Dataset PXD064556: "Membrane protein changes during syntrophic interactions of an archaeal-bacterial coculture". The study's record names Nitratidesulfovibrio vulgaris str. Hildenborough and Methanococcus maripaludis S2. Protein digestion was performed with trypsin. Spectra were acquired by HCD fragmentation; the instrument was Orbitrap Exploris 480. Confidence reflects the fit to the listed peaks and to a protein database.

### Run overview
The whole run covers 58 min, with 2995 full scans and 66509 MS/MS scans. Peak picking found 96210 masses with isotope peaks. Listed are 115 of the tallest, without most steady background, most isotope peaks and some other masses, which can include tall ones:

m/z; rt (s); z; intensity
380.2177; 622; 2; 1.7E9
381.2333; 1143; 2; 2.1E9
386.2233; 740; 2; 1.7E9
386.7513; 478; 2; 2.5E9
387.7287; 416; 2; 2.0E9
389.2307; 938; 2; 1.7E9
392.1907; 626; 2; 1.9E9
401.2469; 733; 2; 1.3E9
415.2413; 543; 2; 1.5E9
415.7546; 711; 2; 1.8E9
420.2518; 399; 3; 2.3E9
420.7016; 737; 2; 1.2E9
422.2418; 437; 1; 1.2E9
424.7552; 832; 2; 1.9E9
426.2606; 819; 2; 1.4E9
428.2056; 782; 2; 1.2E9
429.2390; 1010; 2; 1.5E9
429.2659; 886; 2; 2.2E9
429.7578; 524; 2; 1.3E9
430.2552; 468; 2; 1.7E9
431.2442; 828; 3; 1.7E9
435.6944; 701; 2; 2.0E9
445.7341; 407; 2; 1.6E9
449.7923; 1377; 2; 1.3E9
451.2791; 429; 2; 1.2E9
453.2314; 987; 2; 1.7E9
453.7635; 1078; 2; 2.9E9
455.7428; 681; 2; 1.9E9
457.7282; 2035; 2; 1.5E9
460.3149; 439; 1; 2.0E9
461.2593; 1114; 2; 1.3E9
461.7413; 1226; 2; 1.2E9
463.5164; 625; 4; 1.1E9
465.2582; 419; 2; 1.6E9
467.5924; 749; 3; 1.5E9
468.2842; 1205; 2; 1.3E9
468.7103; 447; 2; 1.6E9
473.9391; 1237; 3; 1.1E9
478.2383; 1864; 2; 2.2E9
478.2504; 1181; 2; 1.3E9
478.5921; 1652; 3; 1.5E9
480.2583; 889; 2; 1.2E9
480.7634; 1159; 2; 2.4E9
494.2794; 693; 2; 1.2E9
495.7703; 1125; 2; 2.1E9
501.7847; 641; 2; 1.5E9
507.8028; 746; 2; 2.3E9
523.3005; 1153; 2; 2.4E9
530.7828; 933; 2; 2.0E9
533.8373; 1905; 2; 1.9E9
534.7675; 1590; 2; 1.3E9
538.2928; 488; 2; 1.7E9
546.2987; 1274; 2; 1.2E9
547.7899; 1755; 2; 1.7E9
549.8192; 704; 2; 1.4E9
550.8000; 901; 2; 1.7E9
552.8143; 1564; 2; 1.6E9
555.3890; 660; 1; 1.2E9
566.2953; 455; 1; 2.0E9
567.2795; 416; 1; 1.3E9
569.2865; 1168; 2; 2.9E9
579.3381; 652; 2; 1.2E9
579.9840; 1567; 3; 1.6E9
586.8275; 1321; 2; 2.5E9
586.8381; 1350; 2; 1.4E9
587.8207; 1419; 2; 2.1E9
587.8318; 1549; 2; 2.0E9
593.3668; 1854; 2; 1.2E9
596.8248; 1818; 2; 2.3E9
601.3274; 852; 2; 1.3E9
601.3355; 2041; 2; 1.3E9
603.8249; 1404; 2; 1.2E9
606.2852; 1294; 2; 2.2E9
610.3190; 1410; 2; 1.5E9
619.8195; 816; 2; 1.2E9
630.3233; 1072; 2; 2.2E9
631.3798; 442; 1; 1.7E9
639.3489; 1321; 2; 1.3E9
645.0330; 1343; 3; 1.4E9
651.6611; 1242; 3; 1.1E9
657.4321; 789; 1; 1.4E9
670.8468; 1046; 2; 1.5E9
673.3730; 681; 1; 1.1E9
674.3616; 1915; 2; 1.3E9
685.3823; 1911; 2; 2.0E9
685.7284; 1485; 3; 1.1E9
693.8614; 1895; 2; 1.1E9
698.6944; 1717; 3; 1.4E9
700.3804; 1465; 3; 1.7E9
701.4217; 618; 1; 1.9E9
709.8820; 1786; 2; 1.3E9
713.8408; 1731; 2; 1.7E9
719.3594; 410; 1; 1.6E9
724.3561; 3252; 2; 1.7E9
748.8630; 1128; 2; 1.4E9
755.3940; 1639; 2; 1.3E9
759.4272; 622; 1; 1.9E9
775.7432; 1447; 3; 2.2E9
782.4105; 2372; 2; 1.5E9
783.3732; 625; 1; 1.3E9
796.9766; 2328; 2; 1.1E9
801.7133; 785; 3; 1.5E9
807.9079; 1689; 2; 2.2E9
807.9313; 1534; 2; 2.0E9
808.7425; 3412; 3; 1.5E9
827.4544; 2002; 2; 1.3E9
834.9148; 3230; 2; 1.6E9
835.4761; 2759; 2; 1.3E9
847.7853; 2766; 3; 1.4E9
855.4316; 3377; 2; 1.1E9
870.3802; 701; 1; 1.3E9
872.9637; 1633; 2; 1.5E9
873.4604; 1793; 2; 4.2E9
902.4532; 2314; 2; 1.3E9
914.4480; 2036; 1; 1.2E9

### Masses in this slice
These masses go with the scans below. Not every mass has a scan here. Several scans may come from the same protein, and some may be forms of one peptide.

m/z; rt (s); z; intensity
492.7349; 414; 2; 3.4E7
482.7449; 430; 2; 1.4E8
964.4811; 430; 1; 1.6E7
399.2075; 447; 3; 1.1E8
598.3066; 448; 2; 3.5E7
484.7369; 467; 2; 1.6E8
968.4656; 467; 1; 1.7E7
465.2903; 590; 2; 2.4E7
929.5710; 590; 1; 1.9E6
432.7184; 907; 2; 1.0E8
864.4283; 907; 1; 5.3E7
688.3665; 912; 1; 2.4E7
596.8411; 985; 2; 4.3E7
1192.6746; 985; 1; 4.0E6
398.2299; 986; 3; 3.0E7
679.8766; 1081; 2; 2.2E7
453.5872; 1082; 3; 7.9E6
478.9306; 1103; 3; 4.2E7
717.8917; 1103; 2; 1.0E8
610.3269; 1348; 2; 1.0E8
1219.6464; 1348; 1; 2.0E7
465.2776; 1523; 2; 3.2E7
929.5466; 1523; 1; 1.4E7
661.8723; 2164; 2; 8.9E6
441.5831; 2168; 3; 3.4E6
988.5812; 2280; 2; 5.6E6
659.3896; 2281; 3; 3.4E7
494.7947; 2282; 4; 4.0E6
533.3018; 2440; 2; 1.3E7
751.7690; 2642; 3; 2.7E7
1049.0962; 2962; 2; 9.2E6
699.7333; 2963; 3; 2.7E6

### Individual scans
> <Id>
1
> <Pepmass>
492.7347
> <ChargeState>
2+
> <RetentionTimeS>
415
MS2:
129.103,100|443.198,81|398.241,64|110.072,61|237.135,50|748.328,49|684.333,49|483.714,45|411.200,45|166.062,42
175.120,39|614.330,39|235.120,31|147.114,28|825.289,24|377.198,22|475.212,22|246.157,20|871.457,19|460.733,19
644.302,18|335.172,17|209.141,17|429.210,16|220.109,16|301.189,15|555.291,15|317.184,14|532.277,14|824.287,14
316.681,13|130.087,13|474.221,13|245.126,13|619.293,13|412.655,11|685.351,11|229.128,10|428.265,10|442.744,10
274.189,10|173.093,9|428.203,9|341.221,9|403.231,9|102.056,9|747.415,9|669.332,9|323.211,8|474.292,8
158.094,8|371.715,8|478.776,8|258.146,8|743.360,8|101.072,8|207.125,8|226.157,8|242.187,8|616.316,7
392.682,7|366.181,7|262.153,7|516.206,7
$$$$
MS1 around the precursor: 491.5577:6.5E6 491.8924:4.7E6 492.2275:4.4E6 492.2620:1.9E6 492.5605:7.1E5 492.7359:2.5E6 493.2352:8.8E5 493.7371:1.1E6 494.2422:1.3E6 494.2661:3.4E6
Candidate: VHEM[Oxidation]ERPA (good)
From: CBS domain protein/ACT domain protein (DVU_2774, Q727T0, Nitratidesulfovibrio vulgaris)
Interpreted peaks: y7 2+ = 443.20, H immonium = 110.07, b2 = 237.14, y6 = 748.33, y6-CH4SO = 684.33, y7-CH4SO 2+ = 411.20, precursor-CH4SO 2+ = 460.73, a2 = 209.14, y5-CH4SO = 555.29, y5 = 619.29, E immonium = 102.06, b3 = 366.18

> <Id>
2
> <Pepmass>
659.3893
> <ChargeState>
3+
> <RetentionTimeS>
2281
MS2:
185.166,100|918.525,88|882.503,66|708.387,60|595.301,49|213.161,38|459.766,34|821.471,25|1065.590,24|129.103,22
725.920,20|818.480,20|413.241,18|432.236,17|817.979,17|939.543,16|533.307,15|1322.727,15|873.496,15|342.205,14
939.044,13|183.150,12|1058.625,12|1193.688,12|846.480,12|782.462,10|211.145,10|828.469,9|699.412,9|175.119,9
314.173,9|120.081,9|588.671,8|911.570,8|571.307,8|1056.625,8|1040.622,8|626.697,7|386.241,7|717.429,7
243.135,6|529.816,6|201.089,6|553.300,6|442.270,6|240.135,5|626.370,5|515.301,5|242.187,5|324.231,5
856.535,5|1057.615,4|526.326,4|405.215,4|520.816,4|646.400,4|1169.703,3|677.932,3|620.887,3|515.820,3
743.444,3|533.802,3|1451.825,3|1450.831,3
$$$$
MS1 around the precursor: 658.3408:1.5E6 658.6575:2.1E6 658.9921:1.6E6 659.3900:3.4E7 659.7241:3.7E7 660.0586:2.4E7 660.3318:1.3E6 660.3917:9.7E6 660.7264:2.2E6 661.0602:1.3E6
Candidate: VIEAIKEKFPLLYWAR (firm)
From: CBS domain protein/ACT domain protein (DVU_2774, Q727T0, Nitratidesulfovibrio vulgaris)
Interpreted peaks: a2 = 185.17, y7 = 918.53, y14 2+ = 882.50, y5 = 708.39, y4 = 595.30, b2 = 213.16, y7 2+ = 459.77, y6 = 821.47, y8 = 1065.59, y11 2+ = 725.92, y13 2+ M+1 = 818.48, b4 = 413.24, y3 = 432.24, y13 2+ = 817.98, y15 2+ M+1 = 939.54, y8 2+ = 533.31, y10 = 1322.73, y14-H2O 2+ = 873.50, b3 = 342.21, y15 2+ = 939.04, internal-PL-CO = 183.15, b9 = 1058.63, y9 = 1193.69, y12 2+ = 782.46, internal-PL = 211.15, y1 = 175.12, internal-IEA = 314.17, F immonium = 120.08, y14 3+ = 588.67, b8 = 911.57, b9-H2O = 1040.62, internal-KEK = 386.24, internal-IE = 243.14, b9 2+ = 529.82, internal-EA = 201.09, internal-EAIK = 442.27, b11-NH3 2+ = 626.37, internal-IK = 242.19, internal-PLL = 324.23, b5 = 526.33, internal-EKF = 405.22, b9-H2O 2+ = 520.82, y11 M+1 = 1451.83, y11 = 1450.83

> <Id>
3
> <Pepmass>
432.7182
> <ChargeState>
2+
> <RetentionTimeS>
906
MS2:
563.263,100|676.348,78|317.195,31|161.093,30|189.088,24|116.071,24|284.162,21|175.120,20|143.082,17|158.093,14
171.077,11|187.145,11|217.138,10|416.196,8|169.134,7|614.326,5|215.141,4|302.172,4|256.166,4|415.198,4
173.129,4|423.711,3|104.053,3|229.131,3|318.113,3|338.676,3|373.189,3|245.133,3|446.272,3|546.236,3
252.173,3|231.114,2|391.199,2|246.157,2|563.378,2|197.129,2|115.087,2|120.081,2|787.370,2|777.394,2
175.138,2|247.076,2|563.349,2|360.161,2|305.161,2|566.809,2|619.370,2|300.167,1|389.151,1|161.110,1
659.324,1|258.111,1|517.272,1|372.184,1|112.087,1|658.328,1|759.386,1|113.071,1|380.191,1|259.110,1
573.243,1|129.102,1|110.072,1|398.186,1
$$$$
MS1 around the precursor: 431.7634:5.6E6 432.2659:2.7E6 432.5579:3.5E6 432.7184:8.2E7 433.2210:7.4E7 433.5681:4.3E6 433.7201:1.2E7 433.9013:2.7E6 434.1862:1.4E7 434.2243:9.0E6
Candidate: STLMDAAR (good); else STIMDAAR (speculative)
From: CBS domain-containing protein (MMP1251, Q6LXU6, Methanococcus maripaludis)
Interpreted peaks for the first candidate: y5 = 563.26, y6 = 676.35, y3 = 317.20, a2 = 161.09, b2 = 189.09, b3-H2O = 284.16, y1 = 175.12, internal-AA = 143.08, y1-NH3 = 158.09, b2-H2O = 171.08, internal-TL-CO = 187.15, internal-LM-CO = 217.14, internal-TL = 215.14, b3 = 302.17, precursor-H2O 2+ = 423.71, M immonium = 104.05, y2-NH3 = 229.13, internal-MDA = 318.11, y6 2+ = 338.68, internal-LM = 245.13, y5-NH3 = 546.24, y2 = 246.16, internal-TL-H2O = 197.13, internal-AA-CO = 115.09, y7 = 777.39, internal-MD = 247.08, internal-LMD = 360.16, y3-NH3 = 300.17, internal-MDAA = 389.15, y6-NH3 = 659.32, internal-DAA = 258.11, R-NH3 immonium = 112.09, y7-H2O = 759.39

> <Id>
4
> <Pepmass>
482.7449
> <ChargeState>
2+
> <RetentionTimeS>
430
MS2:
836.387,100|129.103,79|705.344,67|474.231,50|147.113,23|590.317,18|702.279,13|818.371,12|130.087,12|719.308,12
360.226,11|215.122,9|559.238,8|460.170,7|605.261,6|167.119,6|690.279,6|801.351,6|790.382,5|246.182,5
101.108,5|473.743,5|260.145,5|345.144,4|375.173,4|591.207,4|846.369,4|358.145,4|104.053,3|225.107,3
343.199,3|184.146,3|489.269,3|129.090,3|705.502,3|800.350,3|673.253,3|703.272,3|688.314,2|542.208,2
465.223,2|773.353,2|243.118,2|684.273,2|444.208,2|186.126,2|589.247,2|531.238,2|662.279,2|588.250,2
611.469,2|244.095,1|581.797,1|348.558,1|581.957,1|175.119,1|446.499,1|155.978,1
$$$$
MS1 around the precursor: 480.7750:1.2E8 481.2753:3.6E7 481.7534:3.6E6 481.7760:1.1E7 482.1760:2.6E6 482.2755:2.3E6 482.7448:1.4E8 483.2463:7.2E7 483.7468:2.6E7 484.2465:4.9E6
Candidate: KMDTENVK (firm)
From: CBS domain-containing protein (MMP1251, Q6LXU6, Methanococcus maripaludis)
Interpreted peaks: y7 = 836.39, y1-H2O = 129.10, y6 = 705.34, precursor-NH3 2+ = 474.23, y1 = 147.11, y5 = 590.32, b6-NH3 = 702.28, b7 = 818.37, y1-NH3 = 130.09, b6 = 719.31, y3 = 360.23, internal-DTEN = 460.17, b5 = 605.26, b7-NH3 = 801.35, a7 = 790.38, y2 = 246.18, a1 = 101.11, precursor-H2O 2+ = 473.74, b2 = 260.15, internal-TEN = 345.14, b3 = 375.17, b3-NH3 = 358.15, M immonium = 104.05, y3-NH3 = 343.20, y4 = 489.27, y6-NH3 = 688.31, b2-NH3 = 243.12, internal-TENV = 444.21, internal-EN = 244.10

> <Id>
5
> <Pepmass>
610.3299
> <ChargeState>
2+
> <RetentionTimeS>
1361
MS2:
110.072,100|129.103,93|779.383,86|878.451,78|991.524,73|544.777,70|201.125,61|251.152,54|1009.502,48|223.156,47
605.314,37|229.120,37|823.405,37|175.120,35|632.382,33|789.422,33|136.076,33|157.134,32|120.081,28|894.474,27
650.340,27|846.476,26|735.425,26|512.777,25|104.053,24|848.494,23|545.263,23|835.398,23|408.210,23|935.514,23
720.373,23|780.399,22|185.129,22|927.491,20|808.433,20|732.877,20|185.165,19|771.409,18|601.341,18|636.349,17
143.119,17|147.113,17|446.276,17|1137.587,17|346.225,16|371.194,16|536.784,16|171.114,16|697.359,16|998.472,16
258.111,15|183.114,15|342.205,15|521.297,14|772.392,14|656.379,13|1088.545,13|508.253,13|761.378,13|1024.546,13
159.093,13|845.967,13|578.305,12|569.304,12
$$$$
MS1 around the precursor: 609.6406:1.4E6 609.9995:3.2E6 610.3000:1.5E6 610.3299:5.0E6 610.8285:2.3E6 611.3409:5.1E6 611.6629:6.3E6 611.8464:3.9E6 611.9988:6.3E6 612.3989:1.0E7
Candidate: EVIVEEISSSK (firm)
From: CBS domain-containing protein (MMP1251, Q6LXU6, Methanococcus maripaludis)
Interpreted peaks: y1-H2O = 129.10, y7 = 779.38, y8 = 878.45, a2 = 201.13, b2 = 229.12, y6 = 650.34, y4 = 408.21, y1 = 147.11, b3 = 342.21, y5 = 521.30, y7-H2O = 761.38

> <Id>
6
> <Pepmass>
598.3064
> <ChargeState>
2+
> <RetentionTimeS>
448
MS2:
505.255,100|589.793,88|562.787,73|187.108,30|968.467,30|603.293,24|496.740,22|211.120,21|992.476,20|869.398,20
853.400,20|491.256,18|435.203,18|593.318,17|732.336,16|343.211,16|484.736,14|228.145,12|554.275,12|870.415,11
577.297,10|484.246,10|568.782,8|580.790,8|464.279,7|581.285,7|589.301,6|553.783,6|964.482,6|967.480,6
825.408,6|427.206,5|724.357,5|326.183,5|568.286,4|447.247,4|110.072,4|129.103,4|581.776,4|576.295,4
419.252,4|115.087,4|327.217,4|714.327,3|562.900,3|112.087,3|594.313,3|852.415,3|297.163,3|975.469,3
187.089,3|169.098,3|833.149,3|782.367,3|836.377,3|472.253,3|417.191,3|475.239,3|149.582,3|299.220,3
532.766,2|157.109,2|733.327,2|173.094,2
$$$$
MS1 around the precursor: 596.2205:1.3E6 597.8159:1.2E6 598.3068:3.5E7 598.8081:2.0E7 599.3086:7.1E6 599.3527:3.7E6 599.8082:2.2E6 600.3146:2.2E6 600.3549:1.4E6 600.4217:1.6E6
Candidate: ARVHEMERPA (firm)
From: CBS domain protein/ACT domain protein (DVU_2774, Q727T0, Nitratidesulfovibrio vulgaris)
Interpreted peaks: b8 2+ = 505.26, precursor-NH3 2+ = 589.79, y9 2+ = 562.79, y2 = 187.11, y8 = 968.47, y5 = 603.29, b8-NH3 2+ = 496.74, b2-NH3 = 211.12, b8-NH3 = 992.48, y7 = 869.40, b7 = 853.40, y7 2+ = 435.20, b5 = 593.32, y6 = 732.34, y3 = 343.21, y8 2+ = 484.74, b2 = 228.15, y9-NH3 2+ = 554.28, b4 = 464.28, precursor-H2O 2+ = 589.30, b9 2+ = 553.78, a7 = 825.41, b7 2+ = 427.21, b6 = 724.36, y3-NH3 = 326.18, b4-NH3 = 447.25, H immonium = 110.07, b5-NH3 = 576.30, b3 = 327.22, y6-H2O = 714.33, R-NH3 immonium = 112.09, b5 2+ = 297.16, y2-H2O = 169.10, b7-NH3 = 836.38, y4 = 472.25, internal-MER = 417.19, a3 = 299.22

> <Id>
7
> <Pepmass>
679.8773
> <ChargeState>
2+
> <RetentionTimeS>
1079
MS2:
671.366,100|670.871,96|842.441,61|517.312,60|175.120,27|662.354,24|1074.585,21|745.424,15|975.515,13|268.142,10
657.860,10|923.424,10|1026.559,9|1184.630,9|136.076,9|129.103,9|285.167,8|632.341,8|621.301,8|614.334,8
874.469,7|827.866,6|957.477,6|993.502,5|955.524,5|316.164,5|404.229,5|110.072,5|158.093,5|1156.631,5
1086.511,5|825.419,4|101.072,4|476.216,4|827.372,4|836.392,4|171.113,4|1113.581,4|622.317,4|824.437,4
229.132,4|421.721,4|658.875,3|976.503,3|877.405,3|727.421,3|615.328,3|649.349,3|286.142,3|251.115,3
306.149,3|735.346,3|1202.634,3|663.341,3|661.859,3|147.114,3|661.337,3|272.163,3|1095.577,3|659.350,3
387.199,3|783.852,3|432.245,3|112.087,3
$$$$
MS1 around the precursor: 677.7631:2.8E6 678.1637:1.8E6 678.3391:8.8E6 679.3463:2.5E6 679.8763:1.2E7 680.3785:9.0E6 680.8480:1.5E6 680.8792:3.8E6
Candidate: QRVTELDIASAR (firm)
From: Outer membrane protein assembly factor BamA (Dvul_0891, A0A0H3A6Z6, Nitratidesulfovibrio vulgaris)
Interpreted peaks: precursor-NH3 2+ = 671.37, precursor-H2O 2+ = 670.87, b7 = 842.44, y5 = 517.31, y1 = 175.12, y10 = 1074.59, y7 = 745.42, y9 = 975.52, b2-NH3 = 268.14, b9 = 1026.56, b11 = 1184.63, b2 = 285.17, y6 = 632.34, b5 = 614.33, y8 = 874.47, b8 = 955.52, y3-NH3 = 316.16, y4 = 404.23, y1-NH3 = 158.09, a11 = 1156.63, b7-NH3 = 825.42, a1 = 101.07, b10 = 1113.58, b7-H2O = 824.44, y2-NH3 = 229.13, b7 2+ = 421.72, b6 = 727.42, internal-IAS = 272.16, b10-H2O = 1095.58, y4-NH3 = 387.20, R-NH3 immonium = 112.09

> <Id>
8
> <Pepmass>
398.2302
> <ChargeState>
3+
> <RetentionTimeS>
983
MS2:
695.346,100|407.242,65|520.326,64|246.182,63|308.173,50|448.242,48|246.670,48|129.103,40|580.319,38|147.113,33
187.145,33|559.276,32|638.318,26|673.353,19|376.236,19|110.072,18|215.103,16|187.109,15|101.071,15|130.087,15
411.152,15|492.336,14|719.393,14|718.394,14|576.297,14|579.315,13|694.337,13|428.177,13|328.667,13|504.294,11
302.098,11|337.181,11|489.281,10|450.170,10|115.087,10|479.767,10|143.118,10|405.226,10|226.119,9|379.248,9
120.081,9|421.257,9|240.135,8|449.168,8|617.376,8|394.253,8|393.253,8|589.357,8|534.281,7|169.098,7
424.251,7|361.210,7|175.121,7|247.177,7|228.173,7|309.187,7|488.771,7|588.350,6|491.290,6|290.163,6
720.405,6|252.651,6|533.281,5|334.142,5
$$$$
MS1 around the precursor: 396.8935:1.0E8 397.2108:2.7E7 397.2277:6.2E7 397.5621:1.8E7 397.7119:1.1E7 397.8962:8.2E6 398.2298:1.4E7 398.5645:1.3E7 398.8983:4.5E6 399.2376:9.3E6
Candidate: GLHVLPQSDVK (firm)
From: Outer membrane protein assembly factor BamA (Dvul_0891, A0A0H3A6Z6, Nitratidesulfovibrio vulgaris)
Interpreted peaks: b4 = 407.24, b5 = 520.33, y2 = 246.18, b3 = 308.17, y4 = 448.24, y1-H2O = 129.10, y1 = 147.11, y5-NH3 = 559.28, y6 = 673.35, H immonium = 110.07, internal-DV = 215.10, internal-DV-CO = 187.11, Q immonium = 101.07, y1-NH3 = 130.09, y5 = 576.30, internal-PQSD = 428.18, y6-NH3 2+ = 328.67, y6 2+ = 337.18, a2 = 143.12, internal-PQ = 226.12, a4 = 379.25, b6 = 617.38, y3 = 361.21, y2-H2O = 228.17, b3-H2O = 290.16

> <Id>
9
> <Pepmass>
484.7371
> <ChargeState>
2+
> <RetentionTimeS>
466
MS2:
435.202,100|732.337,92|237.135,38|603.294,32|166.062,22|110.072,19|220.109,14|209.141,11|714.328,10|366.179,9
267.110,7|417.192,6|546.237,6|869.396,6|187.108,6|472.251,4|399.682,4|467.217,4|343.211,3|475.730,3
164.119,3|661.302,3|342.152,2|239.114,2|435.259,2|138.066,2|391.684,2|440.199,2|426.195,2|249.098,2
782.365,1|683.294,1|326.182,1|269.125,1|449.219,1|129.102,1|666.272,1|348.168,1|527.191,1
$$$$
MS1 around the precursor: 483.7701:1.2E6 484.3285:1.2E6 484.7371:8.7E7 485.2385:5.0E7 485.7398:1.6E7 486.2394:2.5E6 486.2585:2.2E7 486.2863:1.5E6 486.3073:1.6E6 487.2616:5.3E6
Relative to scan 1, this peptide measures about 16.00 Da lighter. Recurring here: scan 1's b2 and b3. Moved by the same mass, divided by the ion's charge: that scan's y5 to 603.29, y6 to 732.34, y7 2+ to 435.20.
Candidate: VHEMERPA (firm)
From: CBS domain protein/ACT domain protein (DVU_2774, Q727T0, Nitratidesulfovibrio vulgaris)
Interpreted peaks: y7 2+ = 435.20, y6 = 732.34, b2 = 237.14, y5 = 603.29, H immonium = 110.07, a2 = 209.14, y6-H2O = 714.33, b3 = 366.18, internal-HE = 267.11, internal-MER = 417.19, internal-EMER = 546.24, y7 = 869.40, y2 = 187.11, y4 = 472.25, y3 = 343.21, precursor-H2O 2+ = 475.73, internal-HE-CO = 239.11, b6 2+ = 391.68, y7-H2O 2+ = 426.20, internal-HE-H2O = 249.10, b6 = 782.37, y3-NH3 = 326.18, b3-H2O = 348.17, internal-HEME = 527.19

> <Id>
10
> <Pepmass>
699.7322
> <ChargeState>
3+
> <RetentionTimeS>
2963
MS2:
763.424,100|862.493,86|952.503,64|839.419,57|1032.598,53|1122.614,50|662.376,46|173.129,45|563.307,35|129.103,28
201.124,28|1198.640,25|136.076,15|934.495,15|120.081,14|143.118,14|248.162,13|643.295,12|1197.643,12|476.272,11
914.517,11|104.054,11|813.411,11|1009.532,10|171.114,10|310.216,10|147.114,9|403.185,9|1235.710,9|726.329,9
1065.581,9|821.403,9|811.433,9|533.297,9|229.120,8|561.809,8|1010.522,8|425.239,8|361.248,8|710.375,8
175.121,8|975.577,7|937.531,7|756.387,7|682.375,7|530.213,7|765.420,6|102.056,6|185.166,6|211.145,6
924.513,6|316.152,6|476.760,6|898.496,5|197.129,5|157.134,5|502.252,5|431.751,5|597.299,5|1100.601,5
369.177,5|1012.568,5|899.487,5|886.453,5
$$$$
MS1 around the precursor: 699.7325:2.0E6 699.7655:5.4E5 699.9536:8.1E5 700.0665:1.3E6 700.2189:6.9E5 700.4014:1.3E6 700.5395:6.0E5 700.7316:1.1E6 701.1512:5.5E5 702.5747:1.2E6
Candidate: LPVIDGDELLGIVTVSDITK (firm)
From: CBS domain-containing protein (MMP1251, Q6LXU6, Methanococcus maripaludis)
Interpreted peaks: y7 = 763.42, y8 = 862.49, b9 = 952.50, b8 = 839.42, y10 = 1032.60, b11 = 1122.61, y6 = 662.38, internal-VT-CO = 173.13, y5 = 563.31, y1-H2O = 129.10, internal-VT = 201.12, b9-H2O = 934.50, internal-LG-CO = 143.12, y2 = 248.16, y4 = 476.27, internal-LG = 171.11, b3 = 310.22, y1 = 147.11, internal-TVSD = 403.19, b10 = 1065.58, b8-H2O = 821.40, internal-ID = 229.12, internal-PVID = 425.24, y3 = 361.25, b7 = 710.38, y9 = 975.58, E immonium = 102.06, b2 = 211.15, a9 = 924.51, internal-SDI = 316.15, internal-PV = 197.13, y8 2+ = 431.75

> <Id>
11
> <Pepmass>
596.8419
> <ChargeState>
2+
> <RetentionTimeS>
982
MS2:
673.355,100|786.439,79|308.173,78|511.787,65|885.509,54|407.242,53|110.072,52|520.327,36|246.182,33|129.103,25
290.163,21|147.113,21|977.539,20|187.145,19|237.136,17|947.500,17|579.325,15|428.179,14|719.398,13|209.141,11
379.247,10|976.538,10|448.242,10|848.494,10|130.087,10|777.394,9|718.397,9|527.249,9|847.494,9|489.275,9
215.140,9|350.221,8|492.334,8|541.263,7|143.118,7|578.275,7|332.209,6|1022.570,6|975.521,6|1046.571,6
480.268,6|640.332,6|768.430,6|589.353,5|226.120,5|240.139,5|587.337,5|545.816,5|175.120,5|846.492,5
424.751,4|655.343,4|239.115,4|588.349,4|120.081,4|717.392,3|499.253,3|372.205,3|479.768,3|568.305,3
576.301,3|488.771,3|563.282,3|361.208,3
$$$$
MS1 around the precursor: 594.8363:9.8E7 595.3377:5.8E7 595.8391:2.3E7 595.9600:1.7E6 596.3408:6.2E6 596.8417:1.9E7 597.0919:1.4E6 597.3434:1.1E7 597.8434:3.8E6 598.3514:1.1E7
Same neutral mass as scan 8, at another charge and at about the same time. Shared peaks include that scan's b4, b5, y1, y2, y3, y4, y5 and y6.
Candidate: GLHVLPQSDVK (firm)
From: Outer membrane protein assembly factor BamA (Dvul_0891, A0A0H3A6Z6, Nitratidesulfovibrio vulgaris)
Interpreted peaks: y6 = 673.36, y7 = 786.44, b3 = 308.17, y9 2+ = 511.79, y8 = 885.51, b4 = 407.24, H immonium = 110.07, b5 = 520.33, y2 = 246.18, y1-H2O = 129.10, b3-H2O = 290.16, y1 = 147.11, internal-HV = 237.14, b9 = 947.50, internal-PQSD = 428.18, internal-HV-CO = 209.14, a4 = 379.25, y4 = 448.24, y1-NH3 = 130.09, internal-PQSDV = 527.25, internal-LHV = 350.22, a5 = 492.33, a2 = 143.12, y9 = 1022.57, b10 = 1046.57, y7-H2O = 768.43, internal-PQ = 226.12, y6-H2O = 655.34, y5 = 576.30, y3 = 361.21

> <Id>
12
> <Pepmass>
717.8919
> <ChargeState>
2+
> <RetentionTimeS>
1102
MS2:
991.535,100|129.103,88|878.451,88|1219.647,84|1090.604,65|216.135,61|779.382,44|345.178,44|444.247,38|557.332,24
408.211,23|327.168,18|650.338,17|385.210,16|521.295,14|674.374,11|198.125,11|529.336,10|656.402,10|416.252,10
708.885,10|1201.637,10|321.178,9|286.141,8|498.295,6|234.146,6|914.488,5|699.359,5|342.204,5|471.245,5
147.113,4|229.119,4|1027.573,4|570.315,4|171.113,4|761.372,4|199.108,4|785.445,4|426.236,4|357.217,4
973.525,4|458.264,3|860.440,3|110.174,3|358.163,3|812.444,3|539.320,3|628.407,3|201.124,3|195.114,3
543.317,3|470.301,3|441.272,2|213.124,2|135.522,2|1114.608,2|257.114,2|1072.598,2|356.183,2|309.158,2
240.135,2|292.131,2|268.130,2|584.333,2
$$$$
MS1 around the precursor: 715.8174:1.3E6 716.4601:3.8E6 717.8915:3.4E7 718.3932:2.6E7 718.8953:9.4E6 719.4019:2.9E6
Relative to scan 5, the neutral mass is about 215.12 Da heavier. The peaks in common include that scan's y1, y4, y5, y6, y7 and y8. Shifted by that mass: scan 5's b2 to 444.25 (b4 here), b3 to 557.33 (b5 here).
Candidate: SKEVIVEEISSSK (firm)
From: CBS domain-containing protein (MMP1251, Q6LXU6, Methanococcus maripaludis)
Interpreted peaks: y9 = 991.54, y1-H2O = 129.10, y8 = 878.45, y11 = 1219.65, y10 = 1090.60, b2 = 216.14, y7 = 779.38, b3 = 345.18, b4 = 444.25, b5 = 557.33, y4 = 408.21, b3-H2O = 327.17, y6 = 650.34, y5 = 521.30, y12 2+ = 674.37, b2-H2O = 198.13, a5 = 529.34, b6 = 656.40, a4 = 416.25, precursor-H2O 2+ = 708.89, b11 = 1201.64, y3 = 321.18, y2 = 234.15, b8 = 914.49, internal-EVI = 342.20, internal-IVEE = 471.25, y1 = 147.11, internal-EV = 229.12, b9 = 1027.57, y7-H2O = 761.37, b2-NH3 = 199.11, b7 = 785.45, b4-H2O = 426.24, internal-KEV = 357.22, y9-H2O = 973.53, y8-H2O = 860.44, internal-VEE = 358.16, b5-H2O = 539.32, a6 = 628.41, internal-IS = 201.12, internal-KEVI = 470.30, internal-EVIV = 441.27, b10 = 1114.61, y10-H2O = 1072.60

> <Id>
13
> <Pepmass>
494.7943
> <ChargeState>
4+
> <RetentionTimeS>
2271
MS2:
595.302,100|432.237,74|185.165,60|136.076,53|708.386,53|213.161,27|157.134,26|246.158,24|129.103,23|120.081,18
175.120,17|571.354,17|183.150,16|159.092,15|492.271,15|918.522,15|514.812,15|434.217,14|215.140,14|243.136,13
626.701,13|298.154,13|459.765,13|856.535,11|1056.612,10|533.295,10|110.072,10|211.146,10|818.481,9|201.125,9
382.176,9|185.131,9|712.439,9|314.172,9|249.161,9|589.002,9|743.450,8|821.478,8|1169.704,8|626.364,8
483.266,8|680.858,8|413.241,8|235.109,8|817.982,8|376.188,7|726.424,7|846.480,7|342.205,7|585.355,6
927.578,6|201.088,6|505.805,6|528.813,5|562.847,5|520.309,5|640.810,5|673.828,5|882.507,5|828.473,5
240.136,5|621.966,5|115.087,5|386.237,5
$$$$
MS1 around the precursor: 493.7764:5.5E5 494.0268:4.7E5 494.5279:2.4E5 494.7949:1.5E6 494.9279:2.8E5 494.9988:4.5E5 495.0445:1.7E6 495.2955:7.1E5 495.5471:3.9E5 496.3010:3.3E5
Same neutral mass as scan 2, in a different charge state and at about the same time. Shared peaks include scan 2's y4, y5, y6, y7, y7 2+, y8 2+, y13 2+ and y14 2+.
Candidate: VIEAIKEKFPLLYWAR (firm)
From: CBS domain protein/ACT domain protein (DVU_2774, Q727T0, Nitratidesulfovibrio vulgaris)
Interpreted peaks: y4 = 595.30, y3 = 432.24, a2 = 185.17, Y immonium = 136.08, y5 = 708.39, b2 = 213.16, internal-AI-CO = 157.13, y2 = 246.16, F immonium = 120.08, y1 = 175.12, internal-PL-CO = 183.15, W immonium = 159.09, y7 = 918.52, internal-IE-CO = 215.14, internal-IE = 243.14, y15 3+ M+1 = 626.70, y4 2+ = 298.15, y7 2+ = 459.77, y8 2+ = 533.30, internal-PL = 211.15, y13 2+ M+1 = 818.48, internal-AI = 185.13, internal-IEA = 314.17, y6 = 821.48, y15 3+ = 626.36, b4 = 413.24, y13 2+ = 817.98, b3 = 342.21, internal-EA = 201.09, y14 2+ = 882.51

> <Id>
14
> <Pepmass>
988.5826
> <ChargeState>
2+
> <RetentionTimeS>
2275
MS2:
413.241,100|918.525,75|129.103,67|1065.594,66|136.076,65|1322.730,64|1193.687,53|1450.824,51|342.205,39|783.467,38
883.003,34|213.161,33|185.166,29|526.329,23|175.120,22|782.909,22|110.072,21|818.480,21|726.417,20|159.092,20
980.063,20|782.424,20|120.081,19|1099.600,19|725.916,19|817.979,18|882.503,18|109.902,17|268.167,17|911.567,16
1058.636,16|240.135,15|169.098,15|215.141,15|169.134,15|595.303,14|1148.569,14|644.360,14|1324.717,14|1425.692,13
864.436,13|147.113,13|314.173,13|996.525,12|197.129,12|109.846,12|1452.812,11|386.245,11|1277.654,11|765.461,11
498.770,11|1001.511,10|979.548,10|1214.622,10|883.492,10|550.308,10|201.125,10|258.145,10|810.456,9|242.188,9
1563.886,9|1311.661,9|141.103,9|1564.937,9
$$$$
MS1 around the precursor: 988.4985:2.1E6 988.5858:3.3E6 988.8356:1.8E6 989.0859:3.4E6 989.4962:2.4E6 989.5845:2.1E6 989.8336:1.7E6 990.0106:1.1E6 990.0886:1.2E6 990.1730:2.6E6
Same neutral mass as scan 13, at another charge and at about the same time. Shared peaks include scan 13's b2, b3, b4, y1, y4, y7, y13 2+ and y14 2+.
Candidate: VIEAIKEKFPLLYWAR (firm)
From: CBS domain protein/ACT domain protein (DVU_2774, Q727T0, Nitratidesulfovibrio vulgaris)
Interpreted peaks: b4 = 413.24, y7 = 918.53, y8 = 1065.59, Y immonium = 136.08, y10 = 1322.73, y9 = 1193.69, y11 = 1450.82, b3 = 342.21, b7 = 783.47, y14 2+ M+1 = 883.00, b2 = 213.16, a2 = 185.17, b5 = 526.33, y1 = 175.12, y13 2+ M+1 = 818.48, y11 2+ M+1 = 726.42, W immonium = 159.09, precursor-NH3 2+ = 980.06, F immonium = 120.08, y11 2+ = 725.92, y13 2+ = 817.98, y14 2+ = 882.50, b8 = 911.57, b9 = 1058.64, internal-KE-H2O = 240.14, y4 = 595.30, internal-IEA = 314.17, internal-KEK = 386.25, b7-H2O = 765.46, internal-KE = 258.15, internal-IK = 242.19

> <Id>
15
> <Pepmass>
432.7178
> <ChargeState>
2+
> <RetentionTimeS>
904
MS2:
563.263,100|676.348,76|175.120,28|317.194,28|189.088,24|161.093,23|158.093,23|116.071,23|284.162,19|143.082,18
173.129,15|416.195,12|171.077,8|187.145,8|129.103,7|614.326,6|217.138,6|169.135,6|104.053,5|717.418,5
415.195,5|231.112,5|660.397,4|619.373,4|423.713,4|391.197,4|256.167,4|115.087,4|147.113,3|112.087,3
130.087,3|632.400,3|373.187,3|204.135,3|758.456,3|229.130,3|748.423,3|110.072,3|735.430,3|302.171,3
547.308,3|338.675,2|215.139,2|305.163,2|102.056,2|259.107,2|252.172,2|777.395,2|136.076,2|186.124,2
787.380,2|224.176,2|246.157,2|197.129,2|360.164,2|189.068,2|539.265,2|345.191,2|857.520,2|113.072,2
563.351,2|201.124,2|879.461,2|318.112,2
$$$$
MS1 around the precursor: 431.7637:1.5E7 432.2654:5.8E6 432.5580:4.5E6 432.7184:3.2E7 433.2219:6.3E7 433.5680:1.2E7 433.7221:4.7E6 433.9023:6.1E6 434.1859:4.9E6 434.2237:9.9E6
Same precursor as scan 3 and at about the same time. Shared peaks include scan 3's b3, y1, y2, y3, y5, y6, y6 2+ and y7.
Candidate: STLMDAAR (good); else STIMDAAR (speculative)
From: CBS domain-containing protein (MMP1251, Q6LXU6, Methanococcus maripaludis)
Interpreted peaks for the first candidate: y5 = 563.26, y6 = 676.35, y1 = 175.12, y3 = 317.19, b2 = 189.09, a2 = 161.09, y1-NH3 = 158.09, b3-H2O = 284.16, internal-AA = 143.08, b2-H2O = 171.08, internal-TL-CO = 187.15, M immonium = 104.05, precursor-H2O 2+ = 423.71, internal-AA-CO = 115.09, R-NH3 immonium = 112.09, y2-NH3 = 229.13, b3 = 302.17, y6 2+ = 338.68, internal-TL = 215.14, y7 = 777.40, y2 = 246.16, internal-TL-H2O = 197.13, internal-MDA = 318.11

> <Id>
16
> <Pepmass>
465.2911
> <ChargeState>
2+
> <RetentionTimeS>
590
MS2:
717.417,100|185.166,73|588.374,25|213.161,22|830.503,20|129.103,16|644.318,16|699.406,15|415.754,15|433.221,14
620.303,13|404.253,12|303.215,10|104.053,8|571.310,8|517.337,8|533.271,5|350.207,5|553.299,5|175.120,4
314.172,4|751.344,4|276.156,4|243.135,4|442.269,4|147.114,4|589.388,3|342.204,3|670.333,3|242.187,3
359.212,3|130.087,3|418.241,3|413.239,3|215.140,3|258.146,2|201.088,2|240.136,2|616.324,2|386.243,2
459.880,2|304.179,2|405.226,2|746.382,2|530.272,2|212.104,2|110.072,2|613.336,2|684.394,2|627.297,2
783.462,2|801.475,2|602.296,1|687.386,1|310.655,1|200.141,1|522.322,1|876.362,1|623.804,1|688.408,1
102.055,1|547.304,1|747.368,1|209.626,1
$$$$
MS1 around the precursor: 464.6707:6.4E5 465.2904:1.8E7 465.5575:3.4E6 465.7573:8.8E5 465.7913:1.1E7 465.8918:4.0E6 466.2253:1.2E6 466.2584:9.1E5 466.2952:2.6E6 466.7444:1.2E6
Compared with scan 2, this peptide measures about 1046.58 Da lighter. Recurring here: scan 2's b2, b3 and b4. Shifted by that mass, divided by the ion's charge: scan 2's y9 to 147.11 (y1 here), y10 to 276.16 (y2 here), y11 to 404.25 (y3 here), y14 2+ to 359.21 (y6 2+ here), y15 2+ to 415.75 (y7 2+ here).
Candidate: VIEAIKEK (firm)
From: CBS domain protein/ACT domain protein (DVU_2774, Q727T0, Nitratidesulfovibrio vulgaris)
Interpreted peaks: y6 = 717.42, a2 = 185.17, y5 = 588.37, b2 = 213.16, y7 = 830.50, y1-H2O = 129.10, y6-H2O = 699.41, y7 2+ = 415.75, y3 = 404.25, y4 = 517.34, y6-H2O 2+ = 350.21, internal-IEA = 314.17, y2 = 276.16, internal-IE = 243.14, internal-EAIK = 442.27, y1 = 147.11, b3 = 342.20, internal-IK = 242.19, y6 2+ = 359.21, y1-NH3 = 130.09, b4 = 413.24, internal-IE-CO = 215.14, y2-H2O = 258.15, internal-EA = 201.09, y3-H2O = 386.24, b7 = 783.46, E immonium = 102.06
Another precursor seems to contribute: RFEPNMSDDKR, charge 3, m/z 465.56; its peaks: y1 = 175.12, y2 = 303.22, b2 = 304.18, y3 = 418.24, b3 = 433.22, b4 = 530.27, y4 = 533.27, y5 = 620.30, b5 = 644.32, y6 = 751.34

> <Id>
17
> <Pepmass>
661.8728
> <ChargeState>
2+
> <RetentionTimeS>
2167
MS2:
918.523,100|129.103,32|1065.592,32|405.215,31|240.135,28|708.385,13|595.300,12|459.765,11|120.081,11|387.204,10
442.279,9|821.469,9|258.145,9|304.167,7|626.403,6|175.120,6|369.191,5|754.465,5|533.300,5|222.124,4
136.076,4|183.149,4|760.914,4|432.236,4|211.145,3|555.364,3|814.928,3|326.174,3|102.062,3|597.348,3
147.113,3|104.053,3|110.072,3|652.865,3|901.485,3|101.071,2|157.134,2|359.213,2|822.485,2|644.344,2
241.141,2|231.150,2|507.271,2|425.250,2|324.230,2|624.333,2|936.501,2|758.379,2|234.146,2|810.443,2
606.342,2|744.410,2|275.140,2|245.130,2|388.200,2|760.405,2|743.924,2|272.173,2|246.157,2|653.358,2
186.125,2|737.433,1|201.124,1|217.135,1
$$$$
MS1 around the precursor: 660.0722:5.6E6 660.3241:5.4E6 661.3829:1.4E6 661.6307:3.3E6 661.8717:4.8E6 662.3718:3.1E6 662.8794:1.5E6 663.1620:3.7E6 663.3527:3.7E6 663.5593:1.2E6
Relative to scan 2, this peptide measures about 653.42 Da lighter. Recurring here: that scan's y3, y4, y5, y6, y7, y7 2+, y8 and y8 2+. Shifted by that mass: that scan's b9 to 405.22 (b3 here).
Candidate: EKFPLLYWAR (firm)
From: CBS domain protein/ACT domain protein (DVU_2774, Q727T0, Nitratidesulfovibrio vulgaris)
Interpreted peaks: y7 = 918.52, y8 = 1065.59, b3 = 405.22, b2-H2O = 240.14, y5 = 708.39, y4 = 595.30, y7 2+ = 459.77, F immonium = 120.08, b3-H2O = 387.20, y6 = 821.47, b2 = 258.15, y1 = 175.12, y8 2+ = 533.30, Y immonium = 136.08, internal-PL-CO = 183.15, y3 = 432.24, internal-PL = 211.15, y9 2+ = 597.35, precursor-H2O 2+ = 652.87, internal-PLL = 324.23, internal-PLLYWA = 744.41, internal-FP = 245.13, y2 = 246.16, precursor-NH3 2+ = 653.36, internal-FP-CO = 217.14
Another precursor seems to contribute: AAGAHVVLTNKVPLDMSALQALPGLR, charge 4, m/z 661.38; its peaks: y4 = 442.28, b6 = 507.27, y5 = 555.36, b7 = 606.34, y6 = 626.40, y7 = 754.47

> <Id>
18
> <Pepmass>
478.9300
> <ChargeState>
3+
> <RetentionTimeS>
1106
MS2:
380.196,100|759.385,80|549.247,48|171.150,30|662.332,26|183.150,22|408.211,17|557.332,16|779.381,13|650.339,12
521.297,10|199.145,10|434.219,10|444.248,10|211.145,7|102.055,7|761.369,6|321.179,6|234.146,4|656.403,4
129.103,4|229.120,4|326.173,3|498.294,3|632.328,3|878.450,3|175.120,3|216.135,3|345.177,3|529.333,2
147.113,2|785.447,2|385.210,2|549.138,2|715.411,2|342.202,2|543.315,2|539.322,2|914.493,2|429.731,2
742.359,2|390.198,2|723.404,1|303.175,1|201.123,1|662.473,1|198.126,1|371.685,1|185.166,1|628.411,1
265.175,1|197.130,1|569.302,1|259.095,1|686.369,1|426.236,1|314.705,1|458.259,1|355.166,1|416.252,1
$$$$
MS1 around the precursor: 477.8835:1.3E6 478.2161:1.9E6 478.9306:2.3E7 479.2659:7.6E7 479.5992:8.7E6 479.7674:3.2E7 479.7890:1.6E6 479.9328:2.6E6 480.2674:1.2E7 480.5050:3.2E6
Same neutral mass as scan 12, in a different charge state and at about the same time. Shared peaks include that scan's y1, y2, y3, y4, y5, y6, y7 and y8.
Candidate: SKEVIVEEISSSK (firm)
From: CBS domain-containing protein (MMP1251, Q6LXU6, Methanococcus maripaludis)
Interpreted peaks: y4 = 408.21, b5 = 557.33, y7 = 779.38, y6 = 650.34, y5 = 521.30, b4 = 444.25, E immonium = 102.06, y7-H2O = 761.37, y3 = 321.18, y2 = 234.15, b6 = 656.40, y1-H2O = 129.10, y6-H2O = 632.33, y8 = 878.45, b2 = 216.14, b3 = 345.18, a5 = 529.33, y1 = 147.11, b7 = 785.45, internal-EVI = 342.20, b5-H2O = 539.32, b8 = 914.49, y7 2+ = 390.20, b2-H2O = 198.13, b4-H2O = 426.24, a4 = 416.25
Another precursor seems to contribute: VVPIDMQR, charge 2, m/z 479.27; its peaks: y1 = 175.12, b2 = 199.15, y3 = 434.22, y4 = 549.25, y5 = 662.33, y6 = 759.39

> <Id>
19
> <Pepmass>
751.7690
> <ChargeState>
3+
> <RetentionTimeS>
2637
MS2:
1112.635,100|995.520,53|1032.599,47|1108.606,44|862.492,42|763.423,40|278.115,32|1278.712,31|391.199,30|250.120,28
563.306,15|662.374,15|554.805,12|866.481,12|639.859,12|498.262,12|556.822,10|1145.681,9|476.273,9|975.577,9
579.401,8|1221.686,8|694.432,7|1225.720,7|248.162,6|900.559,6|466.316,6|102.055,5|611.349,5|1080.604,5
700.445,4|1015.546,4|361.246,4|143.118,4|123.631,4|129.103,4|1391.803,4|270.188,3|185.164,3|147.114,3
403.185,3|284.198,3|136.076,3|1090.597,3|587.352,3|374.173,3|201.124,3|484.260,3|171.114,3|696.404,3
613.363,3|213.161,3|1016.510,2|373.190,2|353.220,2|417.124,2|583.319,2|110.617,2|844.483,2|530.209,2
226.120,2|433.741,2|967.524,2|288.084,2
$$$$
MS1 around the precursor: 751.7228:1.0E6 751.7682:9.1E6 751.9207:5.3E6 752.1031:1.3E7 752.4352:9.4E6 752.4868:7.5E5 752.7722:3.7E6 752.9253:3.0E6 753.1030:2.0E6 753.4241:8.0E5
Relative to scan 10, this peptide measures about 156.11 Da heavier. Recurring here: scan 10's y3, y4, y5, y6, y7, y8, y9 and y10. Shifted by that mass: that scan's b3 to 466.32 (b4 here), b7 to 866.48 (b8 here), b8 to 995.52 (b9 here), b9 to 1108.61 (b10 here), b10 to 1221.69 (b11 here).
Candidate: RLPVIDGDELLGIVTVSDITK (firm)
From: CBS domain-containing protein (MMP1251, Q6LXU6, Methanococcus maripaludis)
Interpreted peaks: b9 = 995.52, y10 = 1032.60, b10 = 1108.61, y8 = 862.49, y7 = 763.42, b12 = 1278.71, y5 = 563.31, y6 = 662.37, b10 2+ = 554.81, b8 = 866.48, b12 2+ = 639.86, b9 2+ = 498.26, y11 = 1145.68, y4 = 476.27, y9 = 975.58, b5 = 579.40, b11 = 1221.69, b6 = 694.43, y2 = 248.16, b4 = 466.32, E immonium = 102.06, b11 2+ = 611.35, a10 = 1080.60, y3 = 361.25, internal-LG-CO = 143.12, y1-H2O = 129.10, b13 = 1391.80, internal-VI-CO = 185.16, y1 = 147.11, internal-TVSD = 403.19, internal-LLG = 284.20, b10-H2O = 1090.60, internal-VT = 201.12, internal-LG = 171.11, b13 2+ = 696.40, internal-VI = 213.16, internal-DGDE = 417.12, y8-H2O = 844.48, b8 2+ = 433.74, a9 = 967.52, internal-DGD = 288.08
Another precursor seems to contribute: NYIPDSLLEIVAR, charge 2, m/z 751.92; its peaks: b2 = 278.12, b3 = 391.20, y5 = 587.35, y8 = 900.56, y10 = 1112.64, y11 = 1225.72

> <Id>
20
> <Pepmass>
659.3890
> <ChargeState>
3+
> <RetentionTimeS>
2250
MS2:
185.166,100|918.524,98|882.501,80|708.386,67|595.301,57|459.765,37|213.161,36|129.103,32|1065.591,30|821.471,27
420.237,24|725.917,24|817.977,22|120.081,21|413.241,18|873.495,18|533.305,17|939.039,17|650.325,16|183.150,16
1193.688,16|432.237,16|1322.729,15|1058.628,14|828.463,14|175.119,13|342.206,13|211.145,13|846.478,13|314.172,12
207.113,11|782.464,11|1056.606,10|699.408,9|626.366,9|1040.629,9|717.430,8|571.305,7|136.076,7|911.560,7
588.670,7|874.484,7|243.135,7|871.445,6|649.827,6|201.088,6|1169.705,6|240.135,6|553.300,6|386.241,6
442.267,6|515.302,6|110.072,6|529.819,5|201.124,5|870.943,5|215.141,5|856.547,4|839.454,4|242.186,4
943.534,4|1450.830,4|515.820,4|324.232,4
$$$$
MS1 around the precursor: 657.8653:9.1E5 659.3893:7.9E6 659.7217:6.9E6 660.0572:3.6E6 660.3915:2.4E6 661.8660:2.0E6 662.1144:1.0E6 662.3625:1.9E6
The same precursor as scan 2. Recurring here: that scan's y10, y11, y11 2+, y12 2+, y13 2+, y14 2+, y14 3+ and y15 2+.
Candidate: VIEAIKEKFPLLYWAR (firm)
From: CBS domain protein/ACT domain protein (DVU_2774, Q727T0, Nitratidesulfovibrio vulgaris)
Interpreted peaks: a2 = 185.17, y7 = 918.52, y14 2+ = 882.50, y5 = 708.39, y4 = 595.30, y7 2+ = 459.77, b2 = 213.16, y8 = 1065.59, y6 = 821.47, y11 2+ = 725.92, y13 2+ = 817.98, F immonium = 120.08, b4 = 413.24, y14-H2O 2+ = 873.50, y8 2+ = 533.31, y15 2+ = 939.04, internal-PL-CO = 183.15, y9 = 1193.69, y3 = 432.24, y10 = 1322.73, b9 = 1058.63, y1 = 175.12, b3 = 342.21, internal-PL = 211.15, internal-IEA = 314.17, y12 2+ = 782.46, y15 3+ = 626.37, Y immonium = 136.08, b8 = 911.56, y14 3+ = 588.67, internal-IE = 243.14, internal-EA = 201.09, internal-KEK = 386.24, internal-EAIK = 442.27, b9 2+ = 529.82, internal-IE-CO = 215.14, internal-IK = 242.19, y11 = 1450.83, internal-PLL = 324.23

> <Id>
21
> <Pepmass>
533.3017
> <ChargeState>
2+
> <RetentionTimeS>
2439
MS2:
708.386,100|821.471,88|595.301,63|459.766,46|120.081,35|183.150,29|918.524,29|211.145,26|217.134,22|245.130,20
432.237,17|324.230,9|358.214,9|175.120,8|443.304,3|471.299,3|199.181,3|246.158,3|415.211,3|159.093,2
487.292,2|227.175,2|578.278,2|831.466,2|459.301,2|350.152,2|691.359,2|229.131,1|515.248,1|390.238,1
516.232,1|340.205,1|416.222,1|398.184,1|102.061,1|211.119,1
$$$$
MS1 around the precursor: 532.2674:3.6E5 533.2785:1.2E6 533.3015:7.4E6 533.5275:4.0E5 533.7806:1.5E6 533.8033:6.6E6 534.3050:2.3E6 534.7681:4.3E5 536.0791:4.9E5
Relative to scan 17, the neutral mass is about 257.14 Da lighter. The peaks in common include scan 17's y1, y2, y3, y4, y5, y6, y7 and y7 2+.
Candidate: FPLLYWAR (firm)
From: CBS domain protein/ACT domain protein (DVU_2774, Q727T0, Nitratidesulfovibrio vulgaris)
Interpreted peaks: y5 = 708.39, y6 = 821.47, y4 = 595.30, y7 2+ = 459.77, F immonium = 120.08, internal-PL-CO = 183.15, y7 = 918.52, internal-PL = 211.15, a2 = 217.13, b2 = 245.13, y3 = 432.24, internal-PLL = 324.23, b3 = 358.21, y1 = 175.12, a4 = 443.30, b4 = 471.30, internal-LL-CO = 199.18, y2 = 246.16, y3-NH3 = 415.21, W immonium = 159.09, internal-PLLY = 487.29, internal-LL = 227.18, y4-NH3 = 578.28, internal-YW = 350.15, y5-NH3 = 691.36, y2-NH3 = 229.13, internal-LLY = 390.24, b3-H2O = 340.21

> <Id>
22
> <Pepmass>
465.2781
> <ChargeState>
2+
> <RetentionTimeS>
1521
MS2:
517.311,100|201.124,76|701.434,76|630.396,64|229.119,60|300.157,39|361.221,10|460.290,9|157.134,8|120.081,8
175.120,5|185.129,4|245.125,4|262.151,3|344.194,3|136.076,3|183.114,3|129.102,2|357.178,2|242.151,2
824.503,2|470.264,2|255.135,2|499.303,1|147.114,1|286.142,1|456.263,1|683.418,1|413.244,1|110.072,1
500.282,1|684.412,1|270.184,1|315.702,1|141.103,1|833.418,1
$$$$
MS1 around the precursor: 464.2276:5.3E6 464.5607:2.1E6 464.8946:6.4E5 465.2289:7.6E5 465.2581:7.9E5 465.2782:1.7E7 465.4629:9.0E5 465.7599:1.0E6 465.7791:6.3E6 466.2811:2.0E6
Candidate: DLALGVVSR (firm)
From: CBS domain-containing protein (MMP1251, Q6LXU6, Methanococcus maripaludis)
Interpreted peaks: y5 = 517.31, a2 = 201.12, y7 = 701.43, y6 = 630.40, b2 = 229.12, b3 = 300.16, y3 = 361.22, y4 = 460.29, internal-LA-CO = 157.13, y1 = 175.12, internal-LA = 185.13, y2-NH3 = 245.13, y2 = 262.15, y3-NH3 = 344.19, internal-ALG = 242.15, b5 = 470.26, y5-H2O = 499.30, y7-H2O = 683.42, b4 = 413.24, y5-NH3 = 500.28, y7-NH3 = 684.41, internal-LGV = 270.18, y6 2+ = 315.70

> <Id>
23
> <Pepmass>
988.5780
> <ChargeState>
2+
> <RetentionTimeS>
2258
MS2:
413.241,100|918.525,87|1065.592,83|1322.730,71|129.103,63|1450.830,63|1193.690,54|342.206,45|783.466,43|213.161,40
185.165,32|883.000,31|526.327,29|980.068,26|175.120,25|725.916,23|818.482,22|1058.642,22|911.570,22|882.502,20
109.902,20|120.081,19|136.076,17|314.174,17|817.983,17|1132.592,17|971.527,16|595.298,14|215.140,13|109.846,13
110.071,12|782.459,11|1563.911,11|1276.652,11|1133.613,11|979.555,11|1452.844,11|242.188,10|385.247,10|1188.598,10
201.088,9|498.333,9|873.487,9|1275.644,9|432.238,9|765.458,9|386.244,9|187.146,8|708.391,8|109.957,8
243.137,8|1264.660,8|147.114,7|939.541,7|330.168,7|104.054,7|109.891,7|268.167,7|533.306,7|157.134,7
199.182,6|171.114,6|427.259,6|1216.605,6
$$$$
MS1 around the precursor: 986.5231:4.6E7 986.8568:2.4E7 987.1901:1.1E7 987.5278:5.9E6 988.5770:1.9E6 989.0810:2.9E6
Same neutral mass as scan 20, in a different charge state and at about the same time. Recurring here: that scan's y8 2+, y9, y10, y11, y11 2+, y12 2+, y13 2+ and y14 2+.
Candidate: VIEAIKEKFPLLYWAR (firm)
From: CBS domain protein/ACT domain protein (DVU_2774, Q727T0, Nitratidesulfovibrio vulgaris)
Interpreted peaks: b4 = 413.24, y7 = 918.53, y8 = 1065.59, y10 = 1322.73, y11 = 1450.83, y9 = 1193.69, b3 = 342.21, b7 = 783.47, b2 = 213.16, a2 = 185.17, y14 2+ M+1 = 883.00, b5 = 526.33, precursor-NH3 2+ = 980.07, y1 = 175.12, y11 2+ = 725.92, y13 2+ M+1 = 818.48, b9 = 1058.64, b8 = 911.57, y14 2+ = 882.50, F immonium = 120.08, Y immonium = 136.08, internal-IEA = 314.17, y13 2+ = 817.98, y4 = 595.30, internal-IE-CO = 215.14, y12 2+ = 782.46, y12 = 1563.91, precursor-H2O 2+ = 979.56, internal-IK = 242.19, a4 = 385.25, internal-EA = 201.09, a5 = 498.33, y14-H2O 2+ = 873.49, y3 = 432.24, b7-H2O = 765.46, internal-KEK = 386.24, y5 = 708.39, internal-IE = 243.14, y8 2+ = 533.31, internal-IEAI = 427.26

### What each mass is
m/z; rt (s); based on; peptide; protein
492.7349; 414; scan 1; VHEM[Oxidation]ERPA; CBS domain protein/ACT domain protein (Q727T0)
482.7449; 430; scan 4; KMDTENVK; CBS domain-containing protein (Q6LXU6)
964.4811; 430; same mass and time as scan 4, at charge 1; KMDTENVK; CBS domain-containing protein (Q6LXU6)
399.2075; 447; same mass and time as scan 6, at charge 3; ARVHEMERPA; CBS domain protein/ACT domain protein (Q727T0)
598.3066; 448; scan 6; ARVHEMERPA; CBS domain protein/ACT domain protein (Q727T0)
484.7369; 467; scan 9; VHEMERPA; CBS domain protein/ACT domain protein (Q727T0)
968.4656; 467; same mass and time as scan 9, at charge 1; VHEMERPA; CBS domain protein/ACT domain protein (Q727T0)
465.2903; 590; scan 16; VIEAIKEK; CBS domain protein/ACT domain protein (Q727T0)
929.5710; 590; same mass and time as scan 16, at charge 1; VIEAIKEK; CBS domain protein/ACT domain protein (Q727T0)
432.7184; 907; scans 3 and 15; STLMDAAR; CBS domain-containing protein (Q6LXU6)
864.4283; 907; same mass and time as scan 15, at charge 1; STLMDAAR; CBS domain-containing protein (Q6LXU6)
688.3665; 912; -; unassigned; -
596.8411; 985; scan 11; GLHVLPQSDVK; Outer membrane protein assembly factor BamA (A0A0H3A6Z6)
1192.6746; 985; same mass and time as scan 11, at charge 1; GLHVLPQSDVK; Outer membrane protein assembly factor BamA (A0A0H3A6Z6)
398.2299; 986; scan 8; GLHVLPQSDVK; Outer membrane protein assembly factor BamA (A0A0H3A6Z6)
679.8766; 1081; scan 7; QRVTELDIASAR; Outer membrane protein assembly factor BamA (A0A0H3A6Z6)
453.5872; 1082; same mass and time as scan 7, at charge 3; QRVTELDIASAR; Outer membrane protein assembly factor BamA (A0A0H3A6Z6)
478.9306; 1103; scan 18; SKEVIVEEISSSK; CBS domain-containing protein (Q6LXU6)
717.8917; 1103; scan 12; SKEVIVEEISSSK; CBS domain-containing protein (Q6LXU6)
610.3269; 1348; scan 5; EVIVEEISSSK; CBS domain-containing protein (Q6LXU6)
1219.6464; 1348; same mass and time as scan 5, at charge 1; EVIVEEISSSK; CBS domain-containing protein (Q6LXU6)
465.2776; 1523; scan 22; DLALGVVSR; CBS domain-containing protein (Q6LXU6)
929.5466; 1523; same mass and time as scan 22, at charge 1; DLALGVVSR; CBS domain-containing protein (Q6LXU6)
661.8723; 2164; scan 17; EKFPLLYWAR; CBS domain protein/ACT domain protein (Q727T0)
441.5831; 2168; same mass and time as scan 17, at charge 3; EKFPLLYWAR; CBS domain protein/ACT domain protein (Q727T0)
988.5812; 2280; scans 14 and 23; VIEAIKEKFPLLYWAR; CBS domain protein/ACT domain protein (Q727T0)
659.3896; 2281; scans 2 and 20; VIEAIKEKFPLLYWAR; CBS domain protein/ACT domain protein (Q727T0)
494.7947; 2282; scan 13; VIEAIKEKFPLLYWAR; CBS domain protein/ACT domain protein (Q727T0)
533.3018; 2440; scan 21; FPLLYWAR; CBS domain protein/ACT domain protein (Q727T0)
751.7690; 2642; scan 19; RLPVIDGDELLGIVTVSDITK; CBS domain-containing protein (Q6LXU6)
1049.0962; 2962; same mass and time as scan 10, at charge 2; LPVIDGDELLGIVTVSDITK; CBS domain-containing protein (Q6LXU6)
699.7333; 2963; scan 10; LPVIDGDELLGIVTVSDITK; CBS domain-containing protein (Q6LXU6)

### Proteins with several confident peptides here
- Scans 1, 2, 6, 9, 13, 14, 16, 17, 20, 21 and 23: 6 peptides of CBS domain protein/ACT domain protein (DVU_2774, Q727T0, Nitratidesulfovibrio vulgaris). These scans cover residues 202-227 of its 227 residues.
- Scans 3, 4, 5, 10, 12, 15, 18, 19 and 22: 7 peptides of CBS domain-containing protein (MMP1251, Q6LXU6, Methanococcus maripaludis). These scans cover residues 56-64, 68-80 and 88-124 of its 186 residues.
- Scans 7, 8 and 11: 2 peptides of Outer membrane protein assembly factor BamA (Dvul_0891, A0A0H3A6Z6, Nitratidesulfovibrio vulgaris). These scans cover residues 67-77 and 83-94 of its 896 residues.